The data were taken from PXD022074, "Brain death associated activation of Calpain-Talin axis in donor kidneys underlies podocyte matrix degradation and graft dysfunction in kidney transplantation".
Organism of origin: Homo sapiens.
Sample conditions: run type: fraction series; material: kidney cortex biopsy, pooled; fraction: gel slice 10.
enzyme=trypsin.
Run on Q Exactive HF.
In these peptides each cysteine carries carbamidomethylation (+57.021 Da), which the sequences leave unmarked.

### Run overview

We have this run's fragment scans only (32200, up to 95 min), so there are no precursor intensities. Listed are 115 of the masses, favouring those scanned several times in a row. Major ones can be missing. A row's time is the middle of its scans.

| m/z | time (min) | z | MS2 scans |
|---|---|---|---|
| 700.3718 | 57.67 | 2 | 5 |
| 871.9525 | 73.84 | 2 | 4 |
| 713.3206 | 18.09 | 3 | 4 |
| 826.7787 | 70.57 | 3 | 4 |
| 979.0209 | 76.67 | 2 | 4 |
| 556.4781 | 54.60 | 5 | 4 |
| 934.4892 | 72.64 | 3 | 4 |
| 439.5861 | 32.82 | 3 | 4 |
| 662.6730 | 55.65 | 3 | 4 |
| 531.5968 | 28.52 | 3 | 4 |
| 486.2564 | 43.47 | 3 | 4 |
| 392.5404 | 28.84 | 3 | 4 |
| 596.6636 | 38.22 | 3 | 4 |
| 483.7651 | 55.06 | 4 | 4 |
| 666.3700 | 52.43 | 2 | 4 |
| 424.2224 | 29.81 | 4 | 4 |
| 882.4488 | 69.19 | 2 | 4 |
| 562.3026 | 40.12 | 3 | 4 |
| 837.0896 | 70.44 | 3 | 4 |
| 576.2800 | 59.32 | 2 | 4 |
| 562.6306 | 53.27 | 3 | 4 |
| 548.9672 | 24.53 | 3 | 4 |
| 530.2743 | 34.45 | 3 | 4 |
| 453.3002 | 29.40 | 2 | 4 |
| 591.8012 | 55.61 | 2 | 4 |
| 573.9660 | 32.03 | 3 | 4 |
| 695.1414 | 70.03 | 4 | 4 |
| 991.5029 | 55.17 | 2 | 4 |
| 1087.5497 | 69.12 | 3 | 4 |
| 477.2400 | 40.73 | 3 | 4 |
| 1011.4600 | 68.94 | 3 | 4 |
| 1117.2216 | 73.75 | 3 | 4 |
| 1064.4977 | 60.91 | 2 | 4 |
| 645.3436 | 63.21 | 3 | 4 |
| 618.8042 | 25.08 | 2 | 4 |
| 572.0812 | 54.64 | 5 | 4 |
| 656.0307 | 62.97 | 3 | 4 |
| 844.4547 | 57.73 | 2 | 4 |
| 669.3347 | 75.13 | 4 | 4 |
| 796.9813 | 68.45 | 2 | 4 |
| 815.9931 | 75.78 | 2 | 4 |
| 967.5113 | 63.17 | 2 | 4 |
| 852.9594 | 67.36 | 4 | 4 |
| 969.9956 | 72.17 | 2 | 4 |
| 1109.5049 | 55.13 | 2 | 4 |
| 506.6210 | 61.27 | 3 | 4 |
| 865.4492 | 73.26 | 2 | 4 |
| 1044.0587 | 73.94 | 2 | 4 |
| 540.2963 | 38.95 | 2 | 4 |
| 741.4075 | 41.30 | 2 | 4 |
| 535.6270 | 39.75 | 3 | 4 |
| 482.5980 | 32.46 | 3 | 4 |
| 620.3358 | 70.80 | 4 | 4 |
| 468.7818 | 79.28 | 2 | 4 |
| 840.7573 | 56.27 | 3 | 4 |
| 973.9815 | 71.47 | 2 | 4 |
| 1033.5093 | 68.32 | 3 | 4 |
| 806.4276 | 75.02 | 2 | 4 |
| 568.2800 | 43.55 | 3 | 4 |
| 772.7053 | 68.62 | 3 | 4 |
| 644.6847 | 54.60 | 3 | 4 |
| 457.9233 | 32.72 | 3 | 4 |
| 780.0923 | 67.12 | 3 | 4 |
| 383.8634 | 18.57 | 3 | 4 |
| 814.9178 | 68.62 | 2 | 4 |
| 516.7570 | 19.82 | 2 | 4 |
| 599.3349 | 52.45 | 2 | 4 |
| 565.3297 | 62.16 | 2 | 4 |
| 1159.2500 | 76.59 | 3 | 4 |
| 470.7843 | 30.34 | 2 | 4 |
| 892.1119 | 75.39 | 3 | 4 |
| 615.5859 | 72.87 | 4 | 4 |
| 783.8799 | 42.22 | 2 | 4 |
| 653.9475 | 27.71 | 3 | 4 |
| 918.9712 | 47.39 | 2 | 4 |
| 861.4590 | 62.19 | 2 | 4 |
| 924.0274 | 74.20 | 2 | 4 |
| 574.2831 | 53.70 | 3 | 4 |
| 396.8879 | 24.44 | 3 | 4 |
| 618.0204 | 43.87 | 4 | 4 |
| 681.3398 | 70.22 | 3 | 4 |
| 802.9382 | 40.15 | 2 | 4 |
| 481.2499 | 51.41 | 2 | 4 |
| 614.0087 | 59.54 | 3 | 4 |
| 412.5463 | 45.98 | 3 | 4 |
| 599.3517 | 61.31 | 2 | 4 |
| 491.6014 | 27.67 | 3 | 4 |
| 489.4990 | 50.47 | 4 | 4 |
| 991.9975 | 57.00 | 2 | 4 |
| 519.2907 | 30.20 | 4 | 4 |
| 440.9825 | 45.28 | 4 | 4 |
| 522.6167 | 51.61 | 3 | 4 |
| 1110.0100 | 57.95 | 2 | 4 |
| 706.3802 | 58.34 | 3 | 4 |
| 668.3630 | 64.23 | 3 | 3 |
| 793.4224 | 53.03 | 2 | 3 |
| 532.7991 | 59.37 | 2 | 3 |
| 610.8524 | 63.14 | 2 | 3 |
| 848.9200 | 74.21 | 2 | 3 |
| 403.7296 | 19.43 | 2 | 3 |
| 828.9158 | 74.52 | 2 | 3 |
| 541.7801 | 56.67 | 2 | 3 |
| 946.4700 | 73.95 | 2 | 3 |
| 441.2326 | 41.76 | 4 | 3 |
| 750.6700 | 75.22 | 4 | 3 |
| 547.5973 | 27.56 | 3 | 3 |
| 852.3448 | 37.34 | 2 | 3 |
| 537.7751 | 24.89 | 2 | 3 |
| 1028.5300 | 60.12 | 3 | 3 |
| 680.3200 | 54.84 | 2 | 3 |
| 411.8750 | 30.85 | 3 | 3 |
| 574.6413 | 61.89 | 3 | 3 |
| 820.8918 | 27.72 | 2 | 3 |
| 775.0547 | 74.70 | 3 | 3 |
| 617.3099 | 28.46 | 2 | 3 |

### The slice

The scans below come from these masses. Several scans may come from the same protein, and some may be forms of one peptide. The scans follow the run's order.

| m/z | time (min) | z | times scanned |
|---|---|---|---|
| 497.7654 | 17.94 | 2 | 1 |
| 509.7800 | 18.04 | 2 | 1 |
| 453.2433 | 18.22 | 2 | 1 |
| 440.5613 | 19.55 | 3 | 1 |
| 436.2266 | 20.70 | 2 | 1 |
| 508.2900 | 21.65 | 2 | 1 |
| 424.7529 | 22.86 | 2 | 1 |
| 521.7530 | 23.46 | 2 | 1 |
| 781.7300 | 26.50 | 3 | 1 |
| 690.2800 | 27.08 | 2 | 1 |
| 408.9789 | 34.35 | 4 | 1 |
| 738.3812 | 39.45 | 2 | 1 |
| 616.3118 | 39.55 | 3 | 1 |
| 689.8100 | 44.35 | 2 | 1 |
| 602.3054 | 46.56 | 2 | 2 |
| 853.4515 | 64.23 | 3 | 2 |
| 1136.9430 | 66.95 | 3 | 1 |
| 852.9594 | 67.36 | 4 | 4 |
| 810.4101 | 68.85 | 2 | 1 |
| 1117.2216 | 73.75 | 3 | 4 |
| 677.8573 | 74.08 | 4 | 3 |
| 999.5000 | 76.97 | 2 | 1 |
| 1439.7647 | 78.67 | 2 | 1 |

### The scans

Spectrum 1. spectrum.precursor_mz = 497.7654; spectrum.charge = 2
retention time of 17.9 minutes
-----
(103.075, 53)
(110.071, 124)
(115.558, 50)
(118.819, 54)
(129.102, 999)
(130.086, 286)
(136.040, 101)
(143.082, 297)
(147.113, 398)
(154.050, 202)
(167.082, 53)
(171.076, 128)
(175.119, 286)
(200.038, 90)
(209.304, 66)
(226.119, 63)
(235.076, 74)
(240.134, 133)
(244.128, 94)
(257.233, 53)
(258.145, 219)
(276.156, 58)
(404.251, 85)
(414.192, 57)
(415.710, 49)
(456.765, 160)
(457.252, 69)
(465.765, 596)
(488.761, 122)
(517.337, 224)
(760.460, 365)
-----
Putative peptide: SM(ox)DKLKEK
Confidence: 0.99
Close rivals: nothing close
Protein: Arginine--tRNA ligase, cytoplasmic (RARS1, P54136)
Fragment ions: y1-18 (129.102); prec-64^2+ (465.765); y1 (147.113); y6 (760.460); y1-17 (130.086); y4 (517.337); y2-18 (258.145); b2-64 (171.076); prec-18^2+ (488.761); y3 (404.251); b2 (235.076); y2 (276.156); b7-18^2+ (415.710)

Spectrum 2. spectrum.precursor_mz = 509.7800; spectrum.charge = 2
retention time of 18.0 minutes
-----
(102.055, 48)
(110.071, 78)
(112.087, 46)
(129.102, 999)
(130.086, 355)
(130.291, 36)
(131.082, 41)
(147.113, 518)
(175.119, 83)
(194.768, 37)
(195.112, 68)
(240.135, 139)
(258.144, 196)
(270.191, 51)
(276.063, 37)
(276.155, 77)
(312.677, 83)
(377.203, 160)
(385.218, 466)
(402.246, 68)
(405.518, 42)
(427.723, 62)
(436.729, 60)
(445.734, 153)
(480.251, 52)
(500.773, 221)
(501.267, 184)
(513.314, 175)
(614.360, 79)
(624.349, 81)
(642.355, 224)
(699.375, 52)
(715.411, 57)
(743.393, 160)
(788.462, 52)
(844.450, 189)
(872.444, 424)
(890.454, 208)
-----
Putative peptide: RLDKETEK
Confidence: 0.99
Close rivals: nothing close
Protein: Ceramide transfer protein (CERT1, Q9Y5P4)
Fragment ions: y1-18 (129.102); y1 (147.113); b3 (385.218); b7 (872.444); y1-17 (130.086); b5 (642.355); prec-18^2+ (500.773); y2-18 (258.144); a7 (844.450); prec-17^2+ (501.267); b4 (513.314); y3 (377.203); b5-18^2+ (312.677); b5-18 (624.349); a5 (614.360); y2 (276.155); b7-18^2+ (427.723); b7^2+ (436.729); b2 (270.191); imm. E (102.055); imm. R-17 (112.087)

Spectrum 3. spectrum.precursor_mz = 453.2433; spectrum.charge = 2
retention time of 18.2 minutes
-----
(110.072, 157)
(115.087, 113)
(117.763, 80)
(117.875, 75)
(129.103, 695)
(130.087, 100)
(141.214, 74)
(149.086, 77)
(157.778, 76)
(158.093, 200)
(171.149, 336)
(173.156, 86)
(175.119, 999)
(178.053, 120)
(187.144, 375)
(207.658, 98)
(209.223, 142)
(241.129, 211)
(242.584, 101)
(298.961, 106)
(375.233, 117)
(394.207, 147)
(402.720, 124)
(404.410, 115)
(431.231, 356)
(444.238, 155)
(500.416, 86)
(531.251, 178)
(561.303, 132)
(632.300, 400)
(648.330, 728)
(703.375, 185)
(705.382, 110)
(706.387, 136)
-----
Putative peptide: TRSGETVR
Confidence: 0.99
Close rivals: nothing close
Protein: Arginine--tRNA ligase, cytoplasmic (RARS1, P54136)
Fragment ions: y1 (175.119); y6 (648.330); b6 (632.300); b2-17 (241.129); y1-17 (158.093); b5 (531.251); prec-18^2+ (444.238); y7-17^2+ (394.207); y5 (561.303); y7^2+ (402.720); y3 (375.233)

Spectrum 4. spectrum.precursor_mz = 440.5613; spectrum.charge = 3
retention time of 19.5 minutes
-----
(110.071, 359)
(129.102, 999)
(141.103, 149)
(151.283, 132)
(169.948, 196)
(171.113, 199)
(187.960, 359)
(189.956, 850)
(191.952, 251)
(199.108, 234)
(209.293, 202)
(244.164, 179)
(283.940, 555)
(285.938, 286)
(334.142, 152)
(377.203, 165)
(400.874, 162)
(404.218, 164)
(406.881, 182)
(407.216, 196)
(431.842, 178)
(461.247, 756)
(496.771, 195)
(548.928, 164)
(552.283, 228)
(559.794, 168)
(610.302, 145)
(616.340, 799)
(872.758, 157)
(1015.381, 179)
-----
Putative peptide: TPEAPAHSEKPR
Confidence: 0.90
Close rivals: nothing close
Protein: SPATS2-like protein (SPATS2L, Q9NUQ6)
Fragment ions: y5 (616.340); y8^2+ (461.247); imm. H (110.071); b2 (199.108); y10-18^2+ (552.283); a2 (171.113); y11^3+ 13C (407.216); y9^2+ (496.771); y11^3+ (406.881); y6^2+ (377.203)

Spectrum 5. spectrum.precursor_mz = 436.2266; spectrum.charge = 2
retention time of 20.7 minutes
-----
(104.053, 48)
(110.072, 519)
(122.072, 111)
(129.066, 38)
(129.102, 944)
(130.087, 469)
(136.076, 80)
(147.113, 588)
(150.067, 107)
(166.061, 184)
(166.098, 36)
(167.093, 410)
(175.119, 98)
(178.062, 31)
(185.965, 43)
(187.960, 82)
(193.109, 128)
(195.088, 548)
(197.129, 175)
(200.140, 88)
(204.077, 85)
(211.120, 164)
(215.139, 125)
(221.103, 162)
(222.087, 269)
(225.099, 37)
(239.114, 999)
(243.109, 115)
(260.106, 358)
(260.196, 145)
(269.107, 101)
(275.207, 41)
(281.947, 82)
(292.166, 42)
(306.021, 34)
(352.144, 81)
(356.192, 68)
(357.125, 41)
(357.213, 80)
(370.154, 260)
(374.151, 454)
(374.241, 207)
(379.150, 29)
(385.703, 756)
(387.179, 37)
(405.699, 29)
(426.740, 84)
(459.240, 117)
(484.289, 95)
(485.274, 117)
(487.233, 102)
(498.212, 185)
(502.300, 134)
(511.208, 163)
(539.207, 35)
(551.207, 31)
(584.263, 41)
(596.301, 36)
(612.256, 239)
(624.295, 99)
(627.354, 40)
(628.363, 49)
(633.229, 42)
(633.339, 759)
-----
Putative peptide: THMQNIK
Confidence: 0.99
Close rivals: nothing close
Protein: Septin-9 (SEPTIN9, Q9UHD8)
Fragment ions: b2 (239.114); y1-18 (129.102); y5 (633.339); y6^2+ (385.703); y1 (147.113); imm. H (110.072); y1-17 (130.087); internal MQN (374.151); internal MQ (260.106); b3 (370.154); b5 (612.256); y3 (374.241); b4 (498.212); a2 (211.120); internal HMQN (511.208); b2-18 (221.103); y2 (260.196); y4 (502.300); y4-17 (485.274); internal QN (243.109); internal MQNI (487.233); internal HM (269.107); y4-18 (484.289); b3-18 (352.144); y3-17 (357.213); internal QNI (356.192); imm. M (104.053); a5 (584.263)

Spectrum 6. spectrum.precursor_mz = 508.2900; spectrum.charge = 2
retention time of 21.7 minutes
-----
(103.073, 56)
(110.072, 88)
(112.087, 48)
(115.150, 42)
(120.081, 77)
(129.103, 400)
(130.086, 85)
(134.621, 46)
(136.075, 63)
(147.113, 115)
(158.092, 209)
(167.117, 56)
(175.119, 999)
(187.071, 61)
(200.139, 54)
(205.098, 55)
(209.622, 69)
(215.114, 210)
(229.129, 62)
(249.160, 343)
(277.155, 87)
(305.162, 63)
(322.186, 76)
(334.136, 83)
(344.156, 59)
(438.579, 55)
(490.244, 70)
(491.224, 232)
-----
Putative peptide: no confident match

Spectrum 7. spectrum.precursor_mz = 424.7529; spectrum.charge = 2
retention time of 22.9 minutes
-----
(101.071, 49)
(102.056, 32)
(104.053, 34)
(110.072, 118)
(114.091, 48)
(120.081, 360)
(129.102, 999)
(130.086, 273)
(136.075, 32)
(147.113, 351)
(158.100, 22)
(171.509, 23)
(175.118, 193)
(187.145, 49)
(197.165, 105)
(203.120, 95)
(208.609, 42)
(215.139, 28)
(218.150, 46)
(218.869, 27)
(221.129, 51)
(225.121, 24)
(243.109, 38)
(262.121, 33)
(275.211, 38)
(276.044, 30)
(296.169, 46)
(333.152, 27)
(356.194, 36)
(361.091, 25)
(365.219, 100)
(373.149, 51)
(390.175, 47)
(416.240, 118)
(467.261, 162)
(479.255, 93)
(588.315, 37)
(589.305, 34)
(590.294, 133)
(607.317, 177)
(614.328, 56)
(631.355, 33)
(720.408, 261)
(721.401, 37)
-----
Putative peptide: KIQNFAK
Confidence: 0.99
Close rivals: nothing close
Protein: Probable ATP-dependent RNA helicase DDX41 (DDX41, Q9UJV9)
Fragment ions: y1-18 (129.102); imm. F (120.081); y1 (147.113); y1-17 (130.086); y6 (720.408); y5 (607.317); b4-17 (467.261); y5-17 (590.294); prec-17^2+ (416.240); y3 (365.219); y4 (479.255); b5-17 (614.328); imm. Q (101.071); internal QNF (390.175); y2 (218.150); internal QN (243.109); internal IQN (356.194); b5 (631.355)

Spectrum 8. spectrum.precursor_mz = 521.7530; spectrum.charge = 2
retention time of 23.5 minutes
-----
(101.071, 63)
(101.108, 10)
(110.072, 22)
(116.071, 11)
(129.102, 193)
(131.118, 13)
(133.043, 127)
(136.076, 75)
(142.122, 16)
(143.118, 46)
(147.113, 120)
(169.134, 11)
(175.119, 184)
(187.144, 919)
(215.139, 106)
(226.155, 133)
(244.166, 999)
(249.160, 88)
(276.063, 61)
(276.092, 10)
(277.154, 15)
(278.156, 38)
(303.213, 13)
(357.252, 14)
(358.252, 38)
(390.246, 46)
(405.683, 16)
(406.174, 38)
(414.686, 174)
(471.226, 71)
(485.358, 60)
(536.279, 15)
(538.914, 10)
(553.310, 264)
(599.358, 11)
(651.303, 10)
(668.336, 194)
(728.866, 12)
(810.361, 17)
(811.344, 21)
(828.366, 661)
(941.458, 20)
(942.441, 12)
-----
Putative peptide: TLCDYSKR
Confidence: 0.99
Close rivals: nothing close
Protein: Protein arginine N-methyltransferase 5 (PRMT5, O14744)
Fragment ions: a2 (187.144); y6 (828.366); y4 (553.310); y5 (668.336); y1 (175.119); y6^2+ (414.686); imm. C(cam) (133.043); b2 (215.139); imm. Y (136.076); y7^2+ (471.226); internal CD (276.063); y3 (390.246); y6-17^2+ (406.174); y6-17 (811.344); y7 (941.458); y6-18 (810.361); y6-18^2+ (405.683); y4-17 (536.279); y2 (303.213); y5-17 (651.303); imm. K (101.108)

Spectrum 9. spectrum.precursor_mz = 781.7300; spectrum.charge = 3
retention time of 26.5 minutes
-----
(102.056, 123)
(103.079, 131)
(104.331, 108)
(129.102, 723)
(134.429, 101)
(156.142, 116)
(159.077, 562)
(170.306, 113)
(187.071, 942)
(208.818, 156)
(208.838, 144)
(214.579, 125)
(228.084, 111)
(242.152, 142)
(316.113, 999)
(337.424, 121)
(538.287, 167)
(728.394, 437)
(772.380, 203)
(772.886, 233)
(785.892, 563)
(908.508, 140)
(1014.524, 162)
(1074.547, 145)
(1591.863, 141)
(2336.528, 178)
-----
Putative peptide: DAELQSKPQDGVSNNNEIQKK as its M+1 isotope
Confidence: 0.60
Close rivals: nothing close
Protein: Rho GTPase-activating protein 24 (ARHGAP24, Q8N264), if the peptide is right
Fragment ions: b3 (316.113); b2 (187.071); y1-18 (129.102); y14^2+ (785.892); a2 (159.077); b7 (772.380); y9 (1074.547); imm. E (102.056)

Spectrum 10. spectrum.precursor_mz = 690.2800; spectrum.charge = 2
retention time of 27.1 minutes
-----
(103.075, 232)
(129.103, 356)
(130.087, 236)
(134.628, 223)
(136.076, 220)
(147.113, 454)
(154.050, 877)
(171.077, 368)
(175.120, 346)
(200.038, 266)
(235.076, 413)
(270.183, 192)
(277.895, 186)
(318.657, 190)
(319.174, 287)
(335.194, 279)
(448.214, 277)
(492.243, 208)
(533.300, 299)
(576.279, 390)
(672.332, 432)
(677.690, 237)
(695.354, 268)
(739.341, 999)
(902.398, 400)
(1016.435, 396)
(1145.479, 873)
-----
Putative peptide: SM(ox)ENYYQESGR
Confidence: 0.99
Close rivals: nothing close
Protein: ATP-dependent DNA helicase Q1 (RECQL, P46063)
Fragment ions: y6 (739.341); y9 (1145.479); b2 (235.076); y7 (902.398); y8 (1016.435); y5 (576.279); b2-64 (171.077); y1 (175.120); y3 (319.174); y4 (448.214); imm. Y (136.076)

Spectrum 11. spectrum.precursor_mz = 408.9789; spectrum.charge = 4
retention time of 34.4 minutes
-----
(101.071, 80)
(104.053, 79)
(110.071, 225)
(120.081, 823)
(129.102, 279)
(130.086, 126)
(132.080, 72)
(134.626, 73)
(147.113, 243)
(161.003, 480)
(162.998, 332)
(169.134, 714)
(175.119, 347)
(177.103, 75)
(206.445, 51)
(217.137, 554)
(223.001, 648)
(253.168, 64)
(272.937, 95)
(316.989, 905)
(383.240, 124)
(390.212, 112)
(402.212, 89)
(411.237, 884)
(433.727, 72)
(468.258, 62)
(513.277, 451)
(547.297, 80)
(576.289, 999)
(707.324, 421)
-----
Putative peptide: none found

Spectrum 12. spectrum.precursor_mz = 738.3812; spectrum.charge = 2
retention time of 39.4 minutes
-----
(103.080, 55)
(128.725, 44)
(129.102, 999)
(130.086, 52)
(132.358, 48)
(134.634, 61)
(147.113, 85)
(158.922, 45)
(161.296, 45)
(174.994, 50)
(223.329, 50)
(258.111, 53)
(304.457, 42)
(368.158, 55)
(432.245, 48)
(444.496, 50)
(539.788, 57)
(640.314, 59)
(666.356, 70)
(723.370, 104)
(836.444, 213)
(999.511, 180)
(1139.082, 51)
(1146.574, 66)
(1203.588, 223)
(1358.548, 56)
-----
Putative peptide: SGKGFYIYQEGVK
Confidence: 0.99
Close rivals: nothing close
Protein: Trifunctional enzyme subunit alpha, mitochondrial (HADHA, P40939)
Fragment ions: y1-18 (129.102); y10 (1203.588); y7 (836.444); y8 (999.511); y6 (723.370); y1 (147.113); y11^2+ (666.356); y9 (1146.574); b6 (640.314); internal GFY (368.158); y1-17 (130.086); y4 (432.245)

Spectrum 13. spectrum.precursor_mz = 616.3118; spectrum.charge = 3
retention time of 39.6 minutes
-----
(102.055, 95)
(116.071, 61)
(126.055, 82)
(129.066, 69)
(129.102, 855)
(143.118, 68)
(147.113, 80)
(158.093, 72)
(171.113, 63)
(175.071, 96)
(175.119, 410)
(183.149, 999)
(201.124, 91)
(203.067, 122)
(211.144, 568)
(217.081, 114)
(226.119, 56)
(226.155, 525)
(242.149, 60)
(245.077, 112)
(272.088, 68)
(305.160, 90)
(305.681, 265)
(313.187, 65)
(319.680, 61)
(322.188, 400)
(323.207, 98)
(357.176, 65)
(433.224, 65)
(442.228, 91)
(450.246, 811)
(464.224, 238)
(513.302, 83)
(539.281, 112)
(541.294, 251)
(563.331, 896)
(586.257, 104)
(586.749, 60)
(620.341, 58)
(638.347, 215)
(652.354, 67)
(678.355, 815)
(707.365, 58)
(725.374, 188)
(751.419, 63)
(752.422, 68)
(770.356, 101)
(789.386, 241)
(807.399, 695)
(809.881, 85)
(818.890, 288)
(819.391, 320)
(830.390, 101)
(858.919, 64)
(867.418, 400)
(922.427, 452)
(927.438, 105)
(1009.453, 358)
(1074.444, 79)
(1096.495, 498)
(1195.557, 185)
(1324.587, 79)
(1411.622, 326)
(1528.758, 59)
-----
Putative peptide: LPPKSEVSSDEDIQFR
Confidence: 0.99
Close rivals: nothing close
Protein: Trifunctional enzyme subunit alpha, mitochondrial (HADHA, P40939)
Fragment ions: a2 (183.149); y4 (563.331); y5 (678.355); y3 (450.246); y6 (807.399); b2 (211.144); internal PK (226.155); y9 (1096.495); y7 (922.427); y1 (175.119); y2 (322.188); y15^2+ (867.418); y8 (1009.453); y12 (1411.622); y14^2+ 13C (819.391); y14^2+ (818.890); internal PKSEV (541.294); y6-18 (789.386); internal PPKSEV (638.347); y10 (1195.557); internal SD (203.067); internal SE (217.081); internal PPKSE (539.281); internal DE (245.077); y13^2+ (770.356); internal PPK (323.207); internal SS (175.071); imm. E (102.055); internal PKSE (442.228); y2-17 (305.160); y14-18^2+ (809.881); y11 (1324.587); y1-17 (158.093); b6 (652.354); internal DIQ (357.176); internal PKS (313.187); y3-17 (433.224); y15-17^2+ (858.919); internal IQ (242.149)

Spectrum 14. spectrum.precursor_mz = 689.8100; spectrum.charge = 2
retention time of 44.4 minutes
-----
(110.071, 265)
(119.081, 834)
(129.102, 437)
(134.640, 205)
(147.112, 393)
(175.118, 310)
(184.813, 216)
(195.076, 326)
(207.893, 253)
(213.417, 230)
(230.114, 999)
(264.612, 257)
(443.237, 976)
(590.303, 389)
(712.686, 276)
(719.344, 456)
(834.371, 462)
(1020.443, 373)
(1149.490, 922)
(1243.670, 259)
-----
Putative peptide: TQEWDEFPNGR
Confidence: 0.90
Close rivals: nothing close
Protein: Methylenetetrahydrofolate reductase (NADPH) (MTHFR, P42898)
Fragment ions: b2 (230.114); y4 (443.237); y9 (1149.490); y7 (834.371); y6 (719.344); y5 (590.303); y8 (1020.443); y1 (175.118)

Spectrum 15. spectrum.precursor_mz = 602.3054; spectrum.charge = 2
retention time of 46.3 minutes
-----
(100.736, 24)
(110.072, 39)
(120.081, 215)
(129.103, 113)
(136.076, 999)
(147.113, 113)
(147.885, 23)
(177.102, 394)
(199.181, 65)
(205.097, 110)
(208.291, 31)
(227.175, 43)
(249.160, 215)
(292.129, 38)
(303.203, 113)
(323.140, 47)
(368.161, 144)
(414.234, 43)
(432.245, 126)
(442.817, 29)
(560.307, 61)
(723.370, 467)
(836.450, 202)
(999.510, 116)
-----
Against scan 12, the neutral mass is about 272.15 Da lighter. The peaks in common include scan 12's y1, y4, y6, y7 and y8. Shifted by that mass: scan 12's b6 to 368.161 (b3 here).
Putative peptide: GFYIYQEGVK
Confidence: 0.99
Close rivals: nothing close
Protein: Trifunctional enzyme subunit alpha, mitochondrial (HADHA, P40939)
Fragment ions: imm. Y (136.076); y6 (723.370); a2 (177.102); imm. F (120.081); y7 (836.450); b3 (368.161); y4 (432.245); y8 (999.510); y1 (147.113); y3 (303.203); y1-18 (129.103); b2 (205.097); y5 (560.307); y4-18 (414.234); internal YQ (292.129)

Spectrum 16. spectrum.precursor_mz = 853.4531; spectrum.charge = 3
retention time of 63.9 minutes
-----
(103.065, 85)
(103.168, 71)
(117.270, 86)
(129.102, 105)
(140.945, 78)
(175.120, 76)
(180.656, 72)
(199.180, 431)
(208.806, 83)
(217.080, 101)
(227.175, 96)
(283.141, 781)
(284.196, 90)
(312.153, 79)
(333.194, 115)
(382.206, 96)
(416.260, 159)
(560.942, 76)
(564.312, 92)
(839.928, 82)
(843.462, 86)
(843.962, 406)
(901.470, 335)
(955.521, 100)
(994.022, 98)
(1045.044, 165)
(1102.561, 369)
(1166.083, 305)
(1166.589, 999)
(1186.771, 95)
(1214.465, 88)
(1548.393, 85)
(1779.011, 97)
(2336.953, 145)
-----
Putative peptide: not identified

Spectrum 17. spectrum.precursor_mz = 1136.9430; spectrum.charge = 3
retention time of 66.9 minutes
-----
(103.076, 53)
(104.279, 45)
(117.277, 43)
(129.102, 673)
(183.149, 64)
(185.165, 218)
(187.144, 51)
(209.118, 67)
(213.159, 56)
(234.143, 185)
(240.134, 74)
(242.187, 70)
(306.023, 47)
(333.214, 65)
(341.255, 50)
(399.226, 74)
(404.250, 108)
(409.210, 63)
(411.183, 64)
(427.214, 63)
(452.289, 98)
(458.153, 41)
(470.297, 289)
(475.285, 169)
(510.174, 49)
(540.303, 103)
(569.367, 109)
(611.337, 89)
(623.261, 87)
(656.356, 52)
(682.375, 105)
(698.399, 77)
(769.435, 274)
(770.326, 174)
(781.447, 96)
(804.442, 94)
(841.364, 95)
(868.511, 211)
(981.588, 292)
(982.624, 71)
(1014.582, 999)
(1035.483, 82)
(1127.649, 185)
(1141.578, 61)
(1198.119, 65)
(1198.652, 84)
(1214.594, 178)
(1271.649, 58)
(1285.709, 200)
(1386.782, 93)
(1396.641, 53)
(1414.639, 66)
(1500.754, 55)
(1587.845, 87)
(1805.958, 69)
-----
Putative peptide: VLKEVEAVIPDHCIFASNTSALPISEIAAVSK
Confidence: 0.99
Close rivals: nothing close
Protein: Trifunctional enzyme subunit alpha, mitochondrial (HADHA, P40939)
Fragment ions: y10 (1014.582); y1-18 (129.102); b9 (981.588); b4 (470.297); b7 (769.435); a2 (185.165); b8 (868.511); y11 (1127.649); y2 (234.143); y23^2+ (1214.594); internal PDHCIF (770.326); y5 (475.285); b5 (569.367); y4 (404.250); internal PISEI (540.303); b4-18 (452.289); y8 (804.442); y14 (1386.782); internal PISEIA (611.337); internal PDHCI (623.261); y16 (1587.845); b6 (698.399); internal LK (242.187); y18 (1805.958); b22^2+ (1198.119); y3 (333.214); internal HCI (411.183); b21^2+ (1141.578); b2 (213.159); b3 (341.255); internal PDHC (510.174)

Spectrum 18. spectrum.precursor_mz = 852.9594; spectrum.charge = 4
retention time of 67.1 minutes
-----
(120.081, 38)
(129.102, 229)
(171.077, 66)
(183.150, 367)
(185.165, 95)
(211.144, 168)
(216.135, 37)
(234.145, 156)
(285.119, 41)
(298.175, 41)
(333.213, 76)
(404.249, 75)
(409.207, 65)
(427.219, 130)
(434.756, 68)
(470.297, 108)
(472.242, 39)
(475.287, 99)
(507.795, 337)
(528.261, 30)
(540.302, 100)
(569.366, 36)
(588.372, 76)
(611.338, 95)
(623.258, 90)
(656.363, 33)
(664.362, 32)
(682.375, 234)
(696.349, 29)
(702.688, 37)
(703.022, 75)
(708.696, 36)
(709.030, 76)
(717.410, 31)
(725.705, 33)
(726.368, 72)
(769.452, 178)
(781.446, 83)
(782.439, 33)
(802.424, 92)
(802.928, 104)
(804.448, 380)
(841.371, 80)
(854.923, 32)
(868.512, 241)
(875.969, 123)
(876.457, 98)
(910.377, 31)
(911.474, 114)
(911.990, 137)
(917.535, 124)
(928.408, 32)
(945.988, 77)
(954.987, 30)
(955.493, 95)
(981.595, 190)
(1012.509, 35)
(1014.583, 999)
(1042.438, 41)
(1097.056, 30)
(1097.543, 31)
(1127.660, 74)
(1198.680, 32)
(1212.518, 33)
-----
Same neutral mass as scan 17, in a different charge state and at about the same time. The peaks in common include that scan's b9, y2, y3, y4, y5, y8, y10 and y11.
Putative peptide: VLKEVEAVIPDHCIFASNTSALPISEIAAVSK
Confidence: 0.99
Close rivals: nothing close
Protein: Trifunctional enzyme subunit alpha, mitochondrial (HADHA, P40939)
Fragment ions: y10 (1014.583); y8 (804.448); internal IP-28 (183.150); y10^2+ (507.795); b8 (868.512); y1-18 (129.102); b9 (981.595); b7 (769.452); internal IP (211.144); y2 (234.145); internal PISE (427.219); y9 (917.535); b15^2+ (875.969); b16^2+ (911.474); b4 (470.297); b14^2+ 13C (802.928); internal PISEI (540.302); y5 (475.287); internal PISEIA (611.338); a2 (185.165); b14^2+ (802.424); internal PDHCI (623.258); b17-18^2+ (945.988); y6 (588.372); y3 (333.213); b19^3+ 13C (709.030); y4 (404.249); y11 (1127.660); b8^2+ (434.756); internal PIS (298.175); imm. F (120.081); y2-18 (216.135); b5 (569.366); b19^3+ (708.696); y7 (717.410); b20-17^2+ (1097.543); b17^2+ (954.987); b20-18^2+ (1097.056)

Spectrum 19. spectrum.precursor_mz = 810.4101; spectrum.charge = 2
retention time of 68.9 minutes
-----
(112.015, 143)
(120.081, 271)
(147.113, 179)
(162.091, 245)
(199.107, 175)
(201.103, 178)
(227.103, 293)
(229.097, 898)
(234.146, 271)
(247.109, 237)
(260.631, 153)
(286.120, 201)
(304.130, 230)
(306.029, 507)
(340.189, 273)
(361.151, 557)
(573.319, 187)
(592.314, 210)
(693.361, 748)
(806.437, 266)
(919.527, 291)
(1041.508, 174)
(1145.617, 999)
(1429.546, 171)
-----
Putative peptide: (ac)-FGGGNPELLTQMVSK
Confidence: 0.90
Close rivals: nothing close
Protein: Trifunctional enzyme subunit alpha, mitochondrial (HADHA, P40939)
Fragment ions: y10 (1145.617); b2-18 (229.097); y6 (693.361); b4 (361.151); internal PE (227.103); y8 (919.527); internal PEL (340.189); y2 (234.146); imm. F (120.081); y7 (806.437); a1 (162.091); b2 (247.109); b3 (304.130); y5 (592.314); b3-18 (286.120); y10^2+ (573.319); y1 (147.113); internal PE-28 (199.107)

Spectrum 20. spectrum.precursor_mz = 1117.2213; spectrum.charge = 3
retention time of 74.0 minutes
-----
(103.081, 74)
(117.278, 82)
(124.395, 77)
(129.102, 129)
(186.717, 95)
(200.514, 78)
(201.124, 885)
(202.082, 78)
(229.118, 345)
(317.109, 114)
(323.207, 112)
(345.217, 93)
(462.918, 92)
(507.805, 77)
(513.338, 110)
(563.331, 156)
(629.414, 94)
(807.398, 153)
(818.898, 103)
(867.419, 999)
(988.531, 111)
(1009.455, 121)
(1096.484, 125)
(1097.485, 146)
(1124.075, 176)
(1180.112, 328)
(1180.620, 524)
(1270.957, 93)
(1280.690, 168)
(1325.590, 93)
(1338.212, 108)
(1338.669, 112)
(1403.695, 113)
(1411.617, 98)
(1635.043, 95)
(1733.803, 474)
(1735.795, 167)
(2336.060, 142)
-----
Against scan 13, this peptide measures about 1502.73 Da heavier. The peaks in common include that scan's y4, y6, y8, y9, y12, y14^2+ and y15^2+.
Putative peptide: DLNSDMDSILASLKLPPKSEVSSDEDIQFR
Confidence: 0.90
Close rivals: nothing close
Protein: Trifunctional enzyme subunit alpha, mitochondrial (HADHA, P40939)
Fragment ions: y15^2+ (867.419); a2 (201.124); y21^2+ 13C (1180.620); y15 (1733.803); b2 (229.118); y21^2+ (1180.112); y4 (563.331); y6 (807.398); y9 13C (1097.485); y9 (1096.484); y8 (1009.455); internal NSD (317.109); internal PPK (323.207); y14^2+ (818.898); y12 (1411.617); internal NS (202.082)

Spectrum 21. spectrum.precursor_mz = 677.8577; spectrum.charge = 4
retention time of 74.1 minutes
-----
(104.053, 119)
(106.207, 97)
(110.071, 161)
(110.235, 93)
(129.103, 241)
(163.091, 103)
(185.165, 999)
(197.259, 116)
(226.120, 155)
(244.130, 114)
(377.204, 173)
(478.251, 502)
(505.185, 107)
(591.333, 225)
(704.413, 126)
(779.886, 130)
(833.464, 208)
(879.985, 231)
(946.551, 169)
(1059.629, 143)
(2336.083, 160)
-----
Putative peptide: VIGM(ox)HYFSPVDKMQLLEIITTEK
Confidence: 0.55
Close rivals: VIGMHYFSPVDKM(ox)QLLEIITTEK (0.30)
Too few site-determining ions to place the modification firmly.
Protein: Trifunctional enzyme subunit alpha, mitochondrial (HADHA, P40939)
Fragment ions (top candidate): a2 (185.165); y4 (478.251); y1-18 (129.103); y5 (591.333); y7 (833.464); y3 (377.204); y8 (946.551); imm. H (110.071); y9 (1059.629); y6 (704.413); imm. M (104.053); internal DK (244.130); internal GM(ox)HY (505.185)

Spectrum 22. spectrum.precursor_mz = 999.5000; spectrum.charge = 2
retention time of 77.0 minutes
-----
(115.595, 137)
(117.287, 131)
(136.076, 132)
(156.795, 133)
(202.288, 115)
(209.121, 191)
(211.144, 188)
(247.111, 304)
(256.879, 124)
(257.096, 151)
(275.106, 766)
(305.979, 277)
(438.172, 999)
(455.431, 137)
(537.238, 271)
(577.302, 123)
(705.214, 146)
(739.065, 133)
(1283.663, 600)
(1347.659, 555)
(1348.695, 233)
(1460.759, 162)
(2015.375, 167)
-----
Putative peptide: NAHDVLFSM(ox)YAELKSQK as its M+1 isotope
Confidence: 0.60
Close rivals: nothing close
Protein: WD repeat-containing protein 19 (WDR19, Q8NEZ3), if the peptide is right
Fragment ions: b4 (438.172); y11-64 (1283.663); y11 (1347.659); b5 (537.238); y12 (1460.759); imm. Y (136.076)

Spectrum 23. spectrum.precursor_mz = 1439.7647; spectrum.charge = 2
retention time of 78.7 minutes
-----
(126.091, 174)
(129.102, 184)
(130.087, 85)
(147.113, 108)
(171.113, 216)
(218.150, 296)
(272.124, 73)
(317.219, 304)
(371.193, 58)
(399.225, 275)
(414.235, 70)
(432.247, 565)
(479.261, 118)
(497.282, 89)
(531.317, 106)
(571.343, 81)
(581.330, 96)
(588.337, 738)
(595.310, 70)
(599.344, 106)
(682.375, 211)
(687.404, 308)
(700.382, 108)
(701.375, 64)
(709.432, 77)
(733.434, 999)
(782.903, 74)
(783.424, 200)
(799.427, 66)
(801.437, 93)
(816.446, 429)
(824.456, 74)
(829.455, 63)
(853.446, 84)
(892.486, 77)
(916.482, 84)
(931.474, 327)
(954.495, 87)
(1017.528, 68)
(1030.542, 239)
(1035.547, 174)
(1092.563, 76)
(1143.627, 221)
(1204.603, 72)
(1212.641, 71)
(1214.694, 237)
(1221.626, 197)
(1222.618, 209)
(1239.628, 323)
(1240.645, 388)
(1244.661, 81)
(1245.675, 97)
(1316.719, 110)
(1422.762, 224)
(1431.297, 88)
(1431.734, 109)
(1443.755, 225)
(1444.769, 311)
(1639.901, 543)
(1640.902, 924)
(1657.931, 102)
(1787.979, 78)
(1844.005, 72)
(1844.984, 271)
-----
Putative peptide: (ac)-KLDSLTTSFGFPVGAATLVDEVGVDVAK
Confidence: 0.80
Close rivals: K(ac)LDSLTTSFGFPVGAATLVDEVGVDVAK (0.10)
Too few site-determining ions to place the modification firmly.
Protein: Trifunctional enzyme subunit alpha, mitochondrial (HADHA, P40939)
Fragment ions (top candidate): y17 13C (1640.902); y6 (588.337); y4 (432.247); y17 (1639.901); y8 (816.446); y25^2+ (1240.645); y9 (931.474); b11 (1239.628); y15 13C (1444.769); y7 (687.404); y3 (317.219); y2 (218.150); b3 (399.225); y10 (1030.542); y15 (1443.755); y11 (1143.627); b1 (171.113); b6-18 (682.375); b7-18 (783.424); b11-18 (1221.626); y1-18 (129.102); b9 (1035.547); b6 (700.382); y1 (147.113); y5 (531.317); b5 (599.344); y12 13C (1245.675); b5-18 (581.330); b7 (801.437); y1-17 (130.087); b18-17^2+ (916.482); a5 (571.343); y12 (1244.661); b10 (1092.563); internal GVD (272.124); y19 (1844.005); y4-18 (414.235); b9-18 (1017.528); y8-17 (799.427); internal VGVD (371.193)

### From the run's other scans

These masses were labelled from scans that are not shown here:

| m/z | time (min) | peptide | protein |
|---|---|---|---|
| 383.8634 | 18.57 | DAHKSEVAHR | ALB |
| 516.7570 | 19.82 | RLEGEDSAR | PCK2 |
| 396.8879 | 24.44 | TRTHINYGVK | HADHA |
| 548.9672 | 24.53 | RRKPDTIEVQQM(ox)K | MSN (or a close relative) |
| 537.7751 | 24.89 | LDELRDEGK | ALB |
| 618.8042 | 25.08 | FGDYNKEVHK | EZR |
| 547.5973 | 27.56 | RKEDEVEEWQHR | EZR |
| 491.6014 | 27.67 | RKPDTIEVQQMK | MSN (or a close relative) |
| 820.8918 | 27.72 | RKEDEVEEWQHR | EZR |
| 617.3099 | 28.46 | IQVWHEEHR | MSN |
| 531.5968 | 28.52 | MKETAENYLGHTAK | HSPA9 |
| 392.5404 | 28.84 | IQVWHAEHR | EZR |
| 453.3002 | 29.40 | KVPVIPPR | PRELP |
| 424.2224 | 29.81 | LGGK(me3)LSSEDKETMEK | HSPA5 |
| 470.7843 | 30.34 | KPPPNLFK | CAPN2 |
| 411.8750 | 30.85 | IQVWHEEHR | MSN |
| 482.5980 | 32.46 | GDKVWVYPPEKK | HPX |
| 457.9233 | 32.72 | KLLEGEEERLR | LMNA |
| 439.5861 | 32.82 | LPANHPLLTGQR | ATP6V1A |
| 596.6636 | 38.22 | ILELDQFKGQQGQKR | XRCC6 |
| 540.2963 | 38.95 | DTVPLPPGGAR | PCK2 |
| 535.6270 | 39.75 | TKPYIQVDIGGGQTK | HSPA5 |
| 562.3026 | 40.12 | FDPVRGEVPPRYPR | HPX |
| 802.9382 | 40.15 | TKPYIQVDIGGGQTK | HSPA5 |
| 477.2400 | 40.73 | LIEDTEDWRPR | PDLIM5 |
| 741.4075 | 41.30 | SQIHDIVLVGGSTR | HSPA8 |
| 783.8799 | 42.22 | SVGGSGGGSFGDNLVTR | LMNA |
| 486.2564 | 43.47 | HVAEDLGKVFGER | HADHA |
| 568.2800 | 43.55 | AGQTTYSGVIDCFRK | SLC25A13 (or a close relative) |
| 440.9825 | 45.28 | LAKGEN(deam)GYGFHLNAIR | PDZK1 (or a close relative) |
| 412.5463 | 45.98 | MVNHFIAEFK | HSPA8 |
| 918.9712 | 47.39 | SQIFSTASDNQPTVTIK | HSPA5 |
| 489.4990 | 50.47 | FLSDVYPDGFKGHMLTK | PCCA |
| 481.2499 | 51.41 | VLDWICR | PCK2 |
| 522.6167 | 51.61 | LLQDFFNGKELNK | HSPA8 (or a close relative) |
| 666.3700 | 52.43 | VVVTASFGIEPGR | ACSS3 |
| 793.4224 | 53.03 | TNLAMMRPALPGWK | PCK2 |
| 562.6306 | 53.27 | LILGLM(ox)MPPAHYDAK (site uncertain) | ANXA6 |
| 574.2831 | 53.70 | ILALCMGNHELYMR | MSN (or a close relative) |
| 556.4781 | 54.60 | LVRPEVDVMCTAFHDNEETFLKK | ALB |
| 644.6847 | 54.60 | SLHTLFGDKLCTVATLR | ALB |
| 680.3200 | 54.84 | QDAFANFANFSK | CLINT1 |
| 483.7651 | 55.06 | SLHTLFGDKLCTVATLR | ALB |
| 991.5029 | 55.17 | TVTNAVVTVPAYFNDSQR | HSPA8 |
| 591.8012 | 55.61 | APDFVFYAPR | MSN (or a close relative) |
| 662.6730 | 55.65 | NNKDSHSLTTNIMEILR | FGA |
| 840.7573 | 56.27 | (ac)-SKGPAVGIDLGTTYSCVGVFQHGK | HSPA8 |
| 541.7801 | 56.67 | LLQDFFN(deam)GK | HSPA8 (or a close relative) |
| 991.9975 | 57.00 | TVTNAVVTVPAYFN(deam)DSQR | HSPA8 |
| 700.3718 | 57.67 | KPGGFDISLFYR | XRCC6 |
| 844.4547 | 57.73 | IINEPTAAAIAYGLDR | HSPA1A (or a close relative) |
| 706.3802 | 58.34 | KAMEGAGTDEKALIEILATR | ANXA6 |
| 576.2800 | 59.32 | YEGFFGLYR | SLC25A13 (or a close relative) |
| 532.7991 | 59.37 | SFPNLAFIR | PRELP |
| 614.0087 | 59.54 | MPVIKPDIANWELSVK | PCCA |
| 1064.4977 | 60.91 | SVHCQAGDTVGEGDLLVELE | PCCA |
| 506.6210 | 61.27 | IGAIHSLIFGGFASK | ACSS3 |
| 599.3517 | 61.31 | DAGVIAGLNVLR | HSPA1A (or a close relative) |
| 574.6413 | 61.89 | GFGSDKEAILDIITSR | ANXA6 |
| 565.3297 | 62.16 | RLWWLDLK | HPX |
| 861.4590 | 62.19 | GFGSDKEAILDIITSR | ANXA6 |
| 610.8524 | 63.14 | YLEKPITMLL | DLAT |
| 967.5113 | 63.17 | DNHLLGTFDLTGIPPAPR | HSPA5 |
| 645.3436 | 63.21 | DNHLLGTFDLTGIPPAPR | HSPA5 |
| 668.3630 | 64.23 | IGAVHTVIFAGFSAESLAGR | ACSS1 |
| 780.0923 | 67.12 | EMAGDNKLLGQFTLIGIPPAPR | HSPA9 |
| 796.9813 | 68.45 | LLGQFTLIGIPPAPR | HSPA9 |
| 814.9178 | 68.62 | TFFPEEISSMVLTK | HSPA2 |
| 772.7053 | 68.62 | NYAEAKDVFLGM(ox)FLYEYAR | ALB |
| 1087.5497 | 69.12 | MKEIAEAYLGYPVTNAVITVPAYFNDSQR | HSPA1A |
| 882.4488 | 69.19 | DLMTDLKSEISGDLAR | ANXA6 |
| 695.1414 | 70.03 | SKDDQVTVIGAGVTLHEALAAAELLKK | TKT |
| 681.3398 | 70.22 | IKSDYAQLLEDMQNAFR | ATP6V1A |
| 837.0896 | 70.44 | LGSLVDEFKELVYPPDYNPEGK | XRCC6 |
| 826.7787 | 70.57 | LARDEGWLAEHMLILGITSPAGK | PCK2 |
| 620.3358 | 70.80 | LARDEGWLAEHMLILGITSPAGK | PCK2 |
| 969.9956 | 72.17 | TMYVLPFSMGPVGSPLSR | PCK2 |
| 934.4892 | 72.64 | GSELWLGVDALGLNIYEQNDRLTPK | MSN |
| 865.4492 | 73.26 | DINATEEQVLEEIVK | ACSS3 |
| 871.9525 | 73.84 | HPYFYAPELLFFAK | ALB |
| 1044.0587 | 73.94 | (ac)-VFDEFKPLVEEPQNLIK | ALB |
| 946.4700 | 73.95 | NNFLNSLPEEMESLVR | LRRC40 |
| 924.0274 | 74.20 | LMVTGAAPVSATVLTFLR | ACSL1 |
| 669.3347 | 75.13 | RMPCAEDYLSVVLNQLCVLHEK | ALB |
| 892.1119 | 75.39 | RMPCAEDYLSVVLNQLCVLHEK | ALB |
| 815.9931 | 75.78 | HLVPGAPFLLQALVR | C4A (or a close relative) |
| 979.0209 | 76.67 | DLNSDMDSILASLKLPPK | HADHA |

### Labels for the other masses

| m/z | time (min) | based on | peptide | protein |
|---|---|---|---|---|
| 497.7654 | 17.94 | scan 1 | SM(ox)DKLKEK | RARS1 |
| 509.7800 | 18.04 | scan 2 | RLDKETEK | CERT1 |
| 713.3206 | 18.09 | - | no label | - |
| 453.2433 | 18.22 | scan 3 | TRSGETVR | RARS1 |
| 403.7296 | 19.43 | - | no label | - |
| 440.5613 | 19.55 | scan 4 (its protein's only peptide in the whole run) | TPEAPAHSEKPR | SPATS2L (rests on one peptide) |
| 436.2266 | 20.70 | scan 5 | THMQNIK | SEPTIN9 |
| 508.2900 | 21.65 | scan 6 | no label | - |
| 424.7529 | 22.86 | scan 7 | KIQNFAK | DDX41 |
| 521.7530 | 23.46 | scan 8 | TLCDYSKR | PRMT5 |
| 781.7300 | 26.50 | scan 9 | DAELQSKPQDGVSNNNEIQKK as its M+1 isotope (uncertain) | ARHGAP24, if the peptide is right |
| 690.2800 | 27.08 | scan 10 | SM(ox)ENYYQESGR | RECQL |
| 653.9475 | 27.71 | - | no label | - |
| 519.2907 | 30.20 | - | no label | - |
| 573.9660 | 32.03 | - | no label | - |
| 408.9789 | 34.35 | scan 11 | no label | - |
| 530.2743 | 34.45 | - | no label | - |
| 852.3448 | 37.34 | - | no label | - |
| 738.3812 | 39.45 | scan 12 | SGKGFYIYQEGVK | HADHA |
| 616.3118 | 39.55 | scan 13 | LPPKSEVSSDEDIQFR | HADHA |
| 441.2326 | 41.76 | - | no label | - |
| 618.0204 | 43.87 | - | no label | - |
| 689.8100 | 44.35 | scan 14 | TQEWDEFPNGR | MTHFR |
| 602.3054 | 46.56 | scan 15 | GFYIYQEGVK | HADHA |
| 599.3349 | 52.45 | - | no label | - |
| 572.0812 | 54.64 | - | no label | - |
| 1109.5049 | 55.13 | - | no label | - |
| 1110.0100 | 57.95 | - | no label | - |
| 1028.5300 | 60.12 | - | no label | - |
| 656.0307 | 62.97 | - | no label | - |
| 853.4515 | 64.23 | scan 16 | no label | - |
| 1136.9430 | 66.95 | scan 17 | VLKEVEAVIPDHCIFASNTSALPISEIAAVSK | HADHA |
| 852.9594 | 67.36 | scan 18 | VLKEVEAVIPDHCIFASNTSALPISEIAAVSK | HADHA |
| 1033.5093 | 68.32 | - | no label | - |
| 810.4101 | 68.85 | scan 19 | (ac)-FGGGNPELLTQMVSK | HADHA |
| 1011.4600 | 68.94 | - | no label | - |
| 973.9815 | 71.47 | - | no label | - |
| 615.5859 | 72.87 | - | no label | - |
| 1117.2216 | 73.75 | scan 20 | DLNSDMDSILASLKLPPKSEVSSDEDIQFR | HADHA |
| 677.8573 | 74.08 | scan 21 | VIGM(ox)HYFSPVDKMQLLEIITTEK (site uncertain) | HADHA |
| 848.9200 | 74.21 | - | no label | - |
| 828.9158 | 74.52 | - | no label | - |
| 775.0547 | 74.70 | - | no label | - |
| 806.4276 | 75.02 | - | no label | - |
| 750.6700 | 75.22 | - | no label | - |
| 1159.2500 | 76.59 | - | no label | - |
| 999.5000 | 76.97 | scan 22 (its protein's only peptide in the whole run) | NAHDVLFSM(ox)YAELKSQK as its M+1 isotope (uncertain) | WDR19, if the peptide is right (rests on one peptide) |
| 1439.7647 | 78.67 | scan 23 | (ac)-KLDSLTTSFGFPVGAATLVDEVGVDVAK (site uncertain) | HADHA |
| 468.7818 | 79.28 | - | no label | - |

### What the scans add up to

- Scans 1 and 3: 2 peptides of Arginine--tRNA ligase, cytoplasmic (RARS1, P54136). These scans cover residues 454-461 and 473-480 of its 660 residues.
- Scans 12, 13, 15, 17, 18, 19, 20, 21 and 23: 8 peptides of Trifunctional enzyme subunit alpha, mitochondrial (HADHA, P40939). These scans cover residues 458-489, 494-516, 570-597, 611-625, 632-644 and 647-676 of its 763 residues.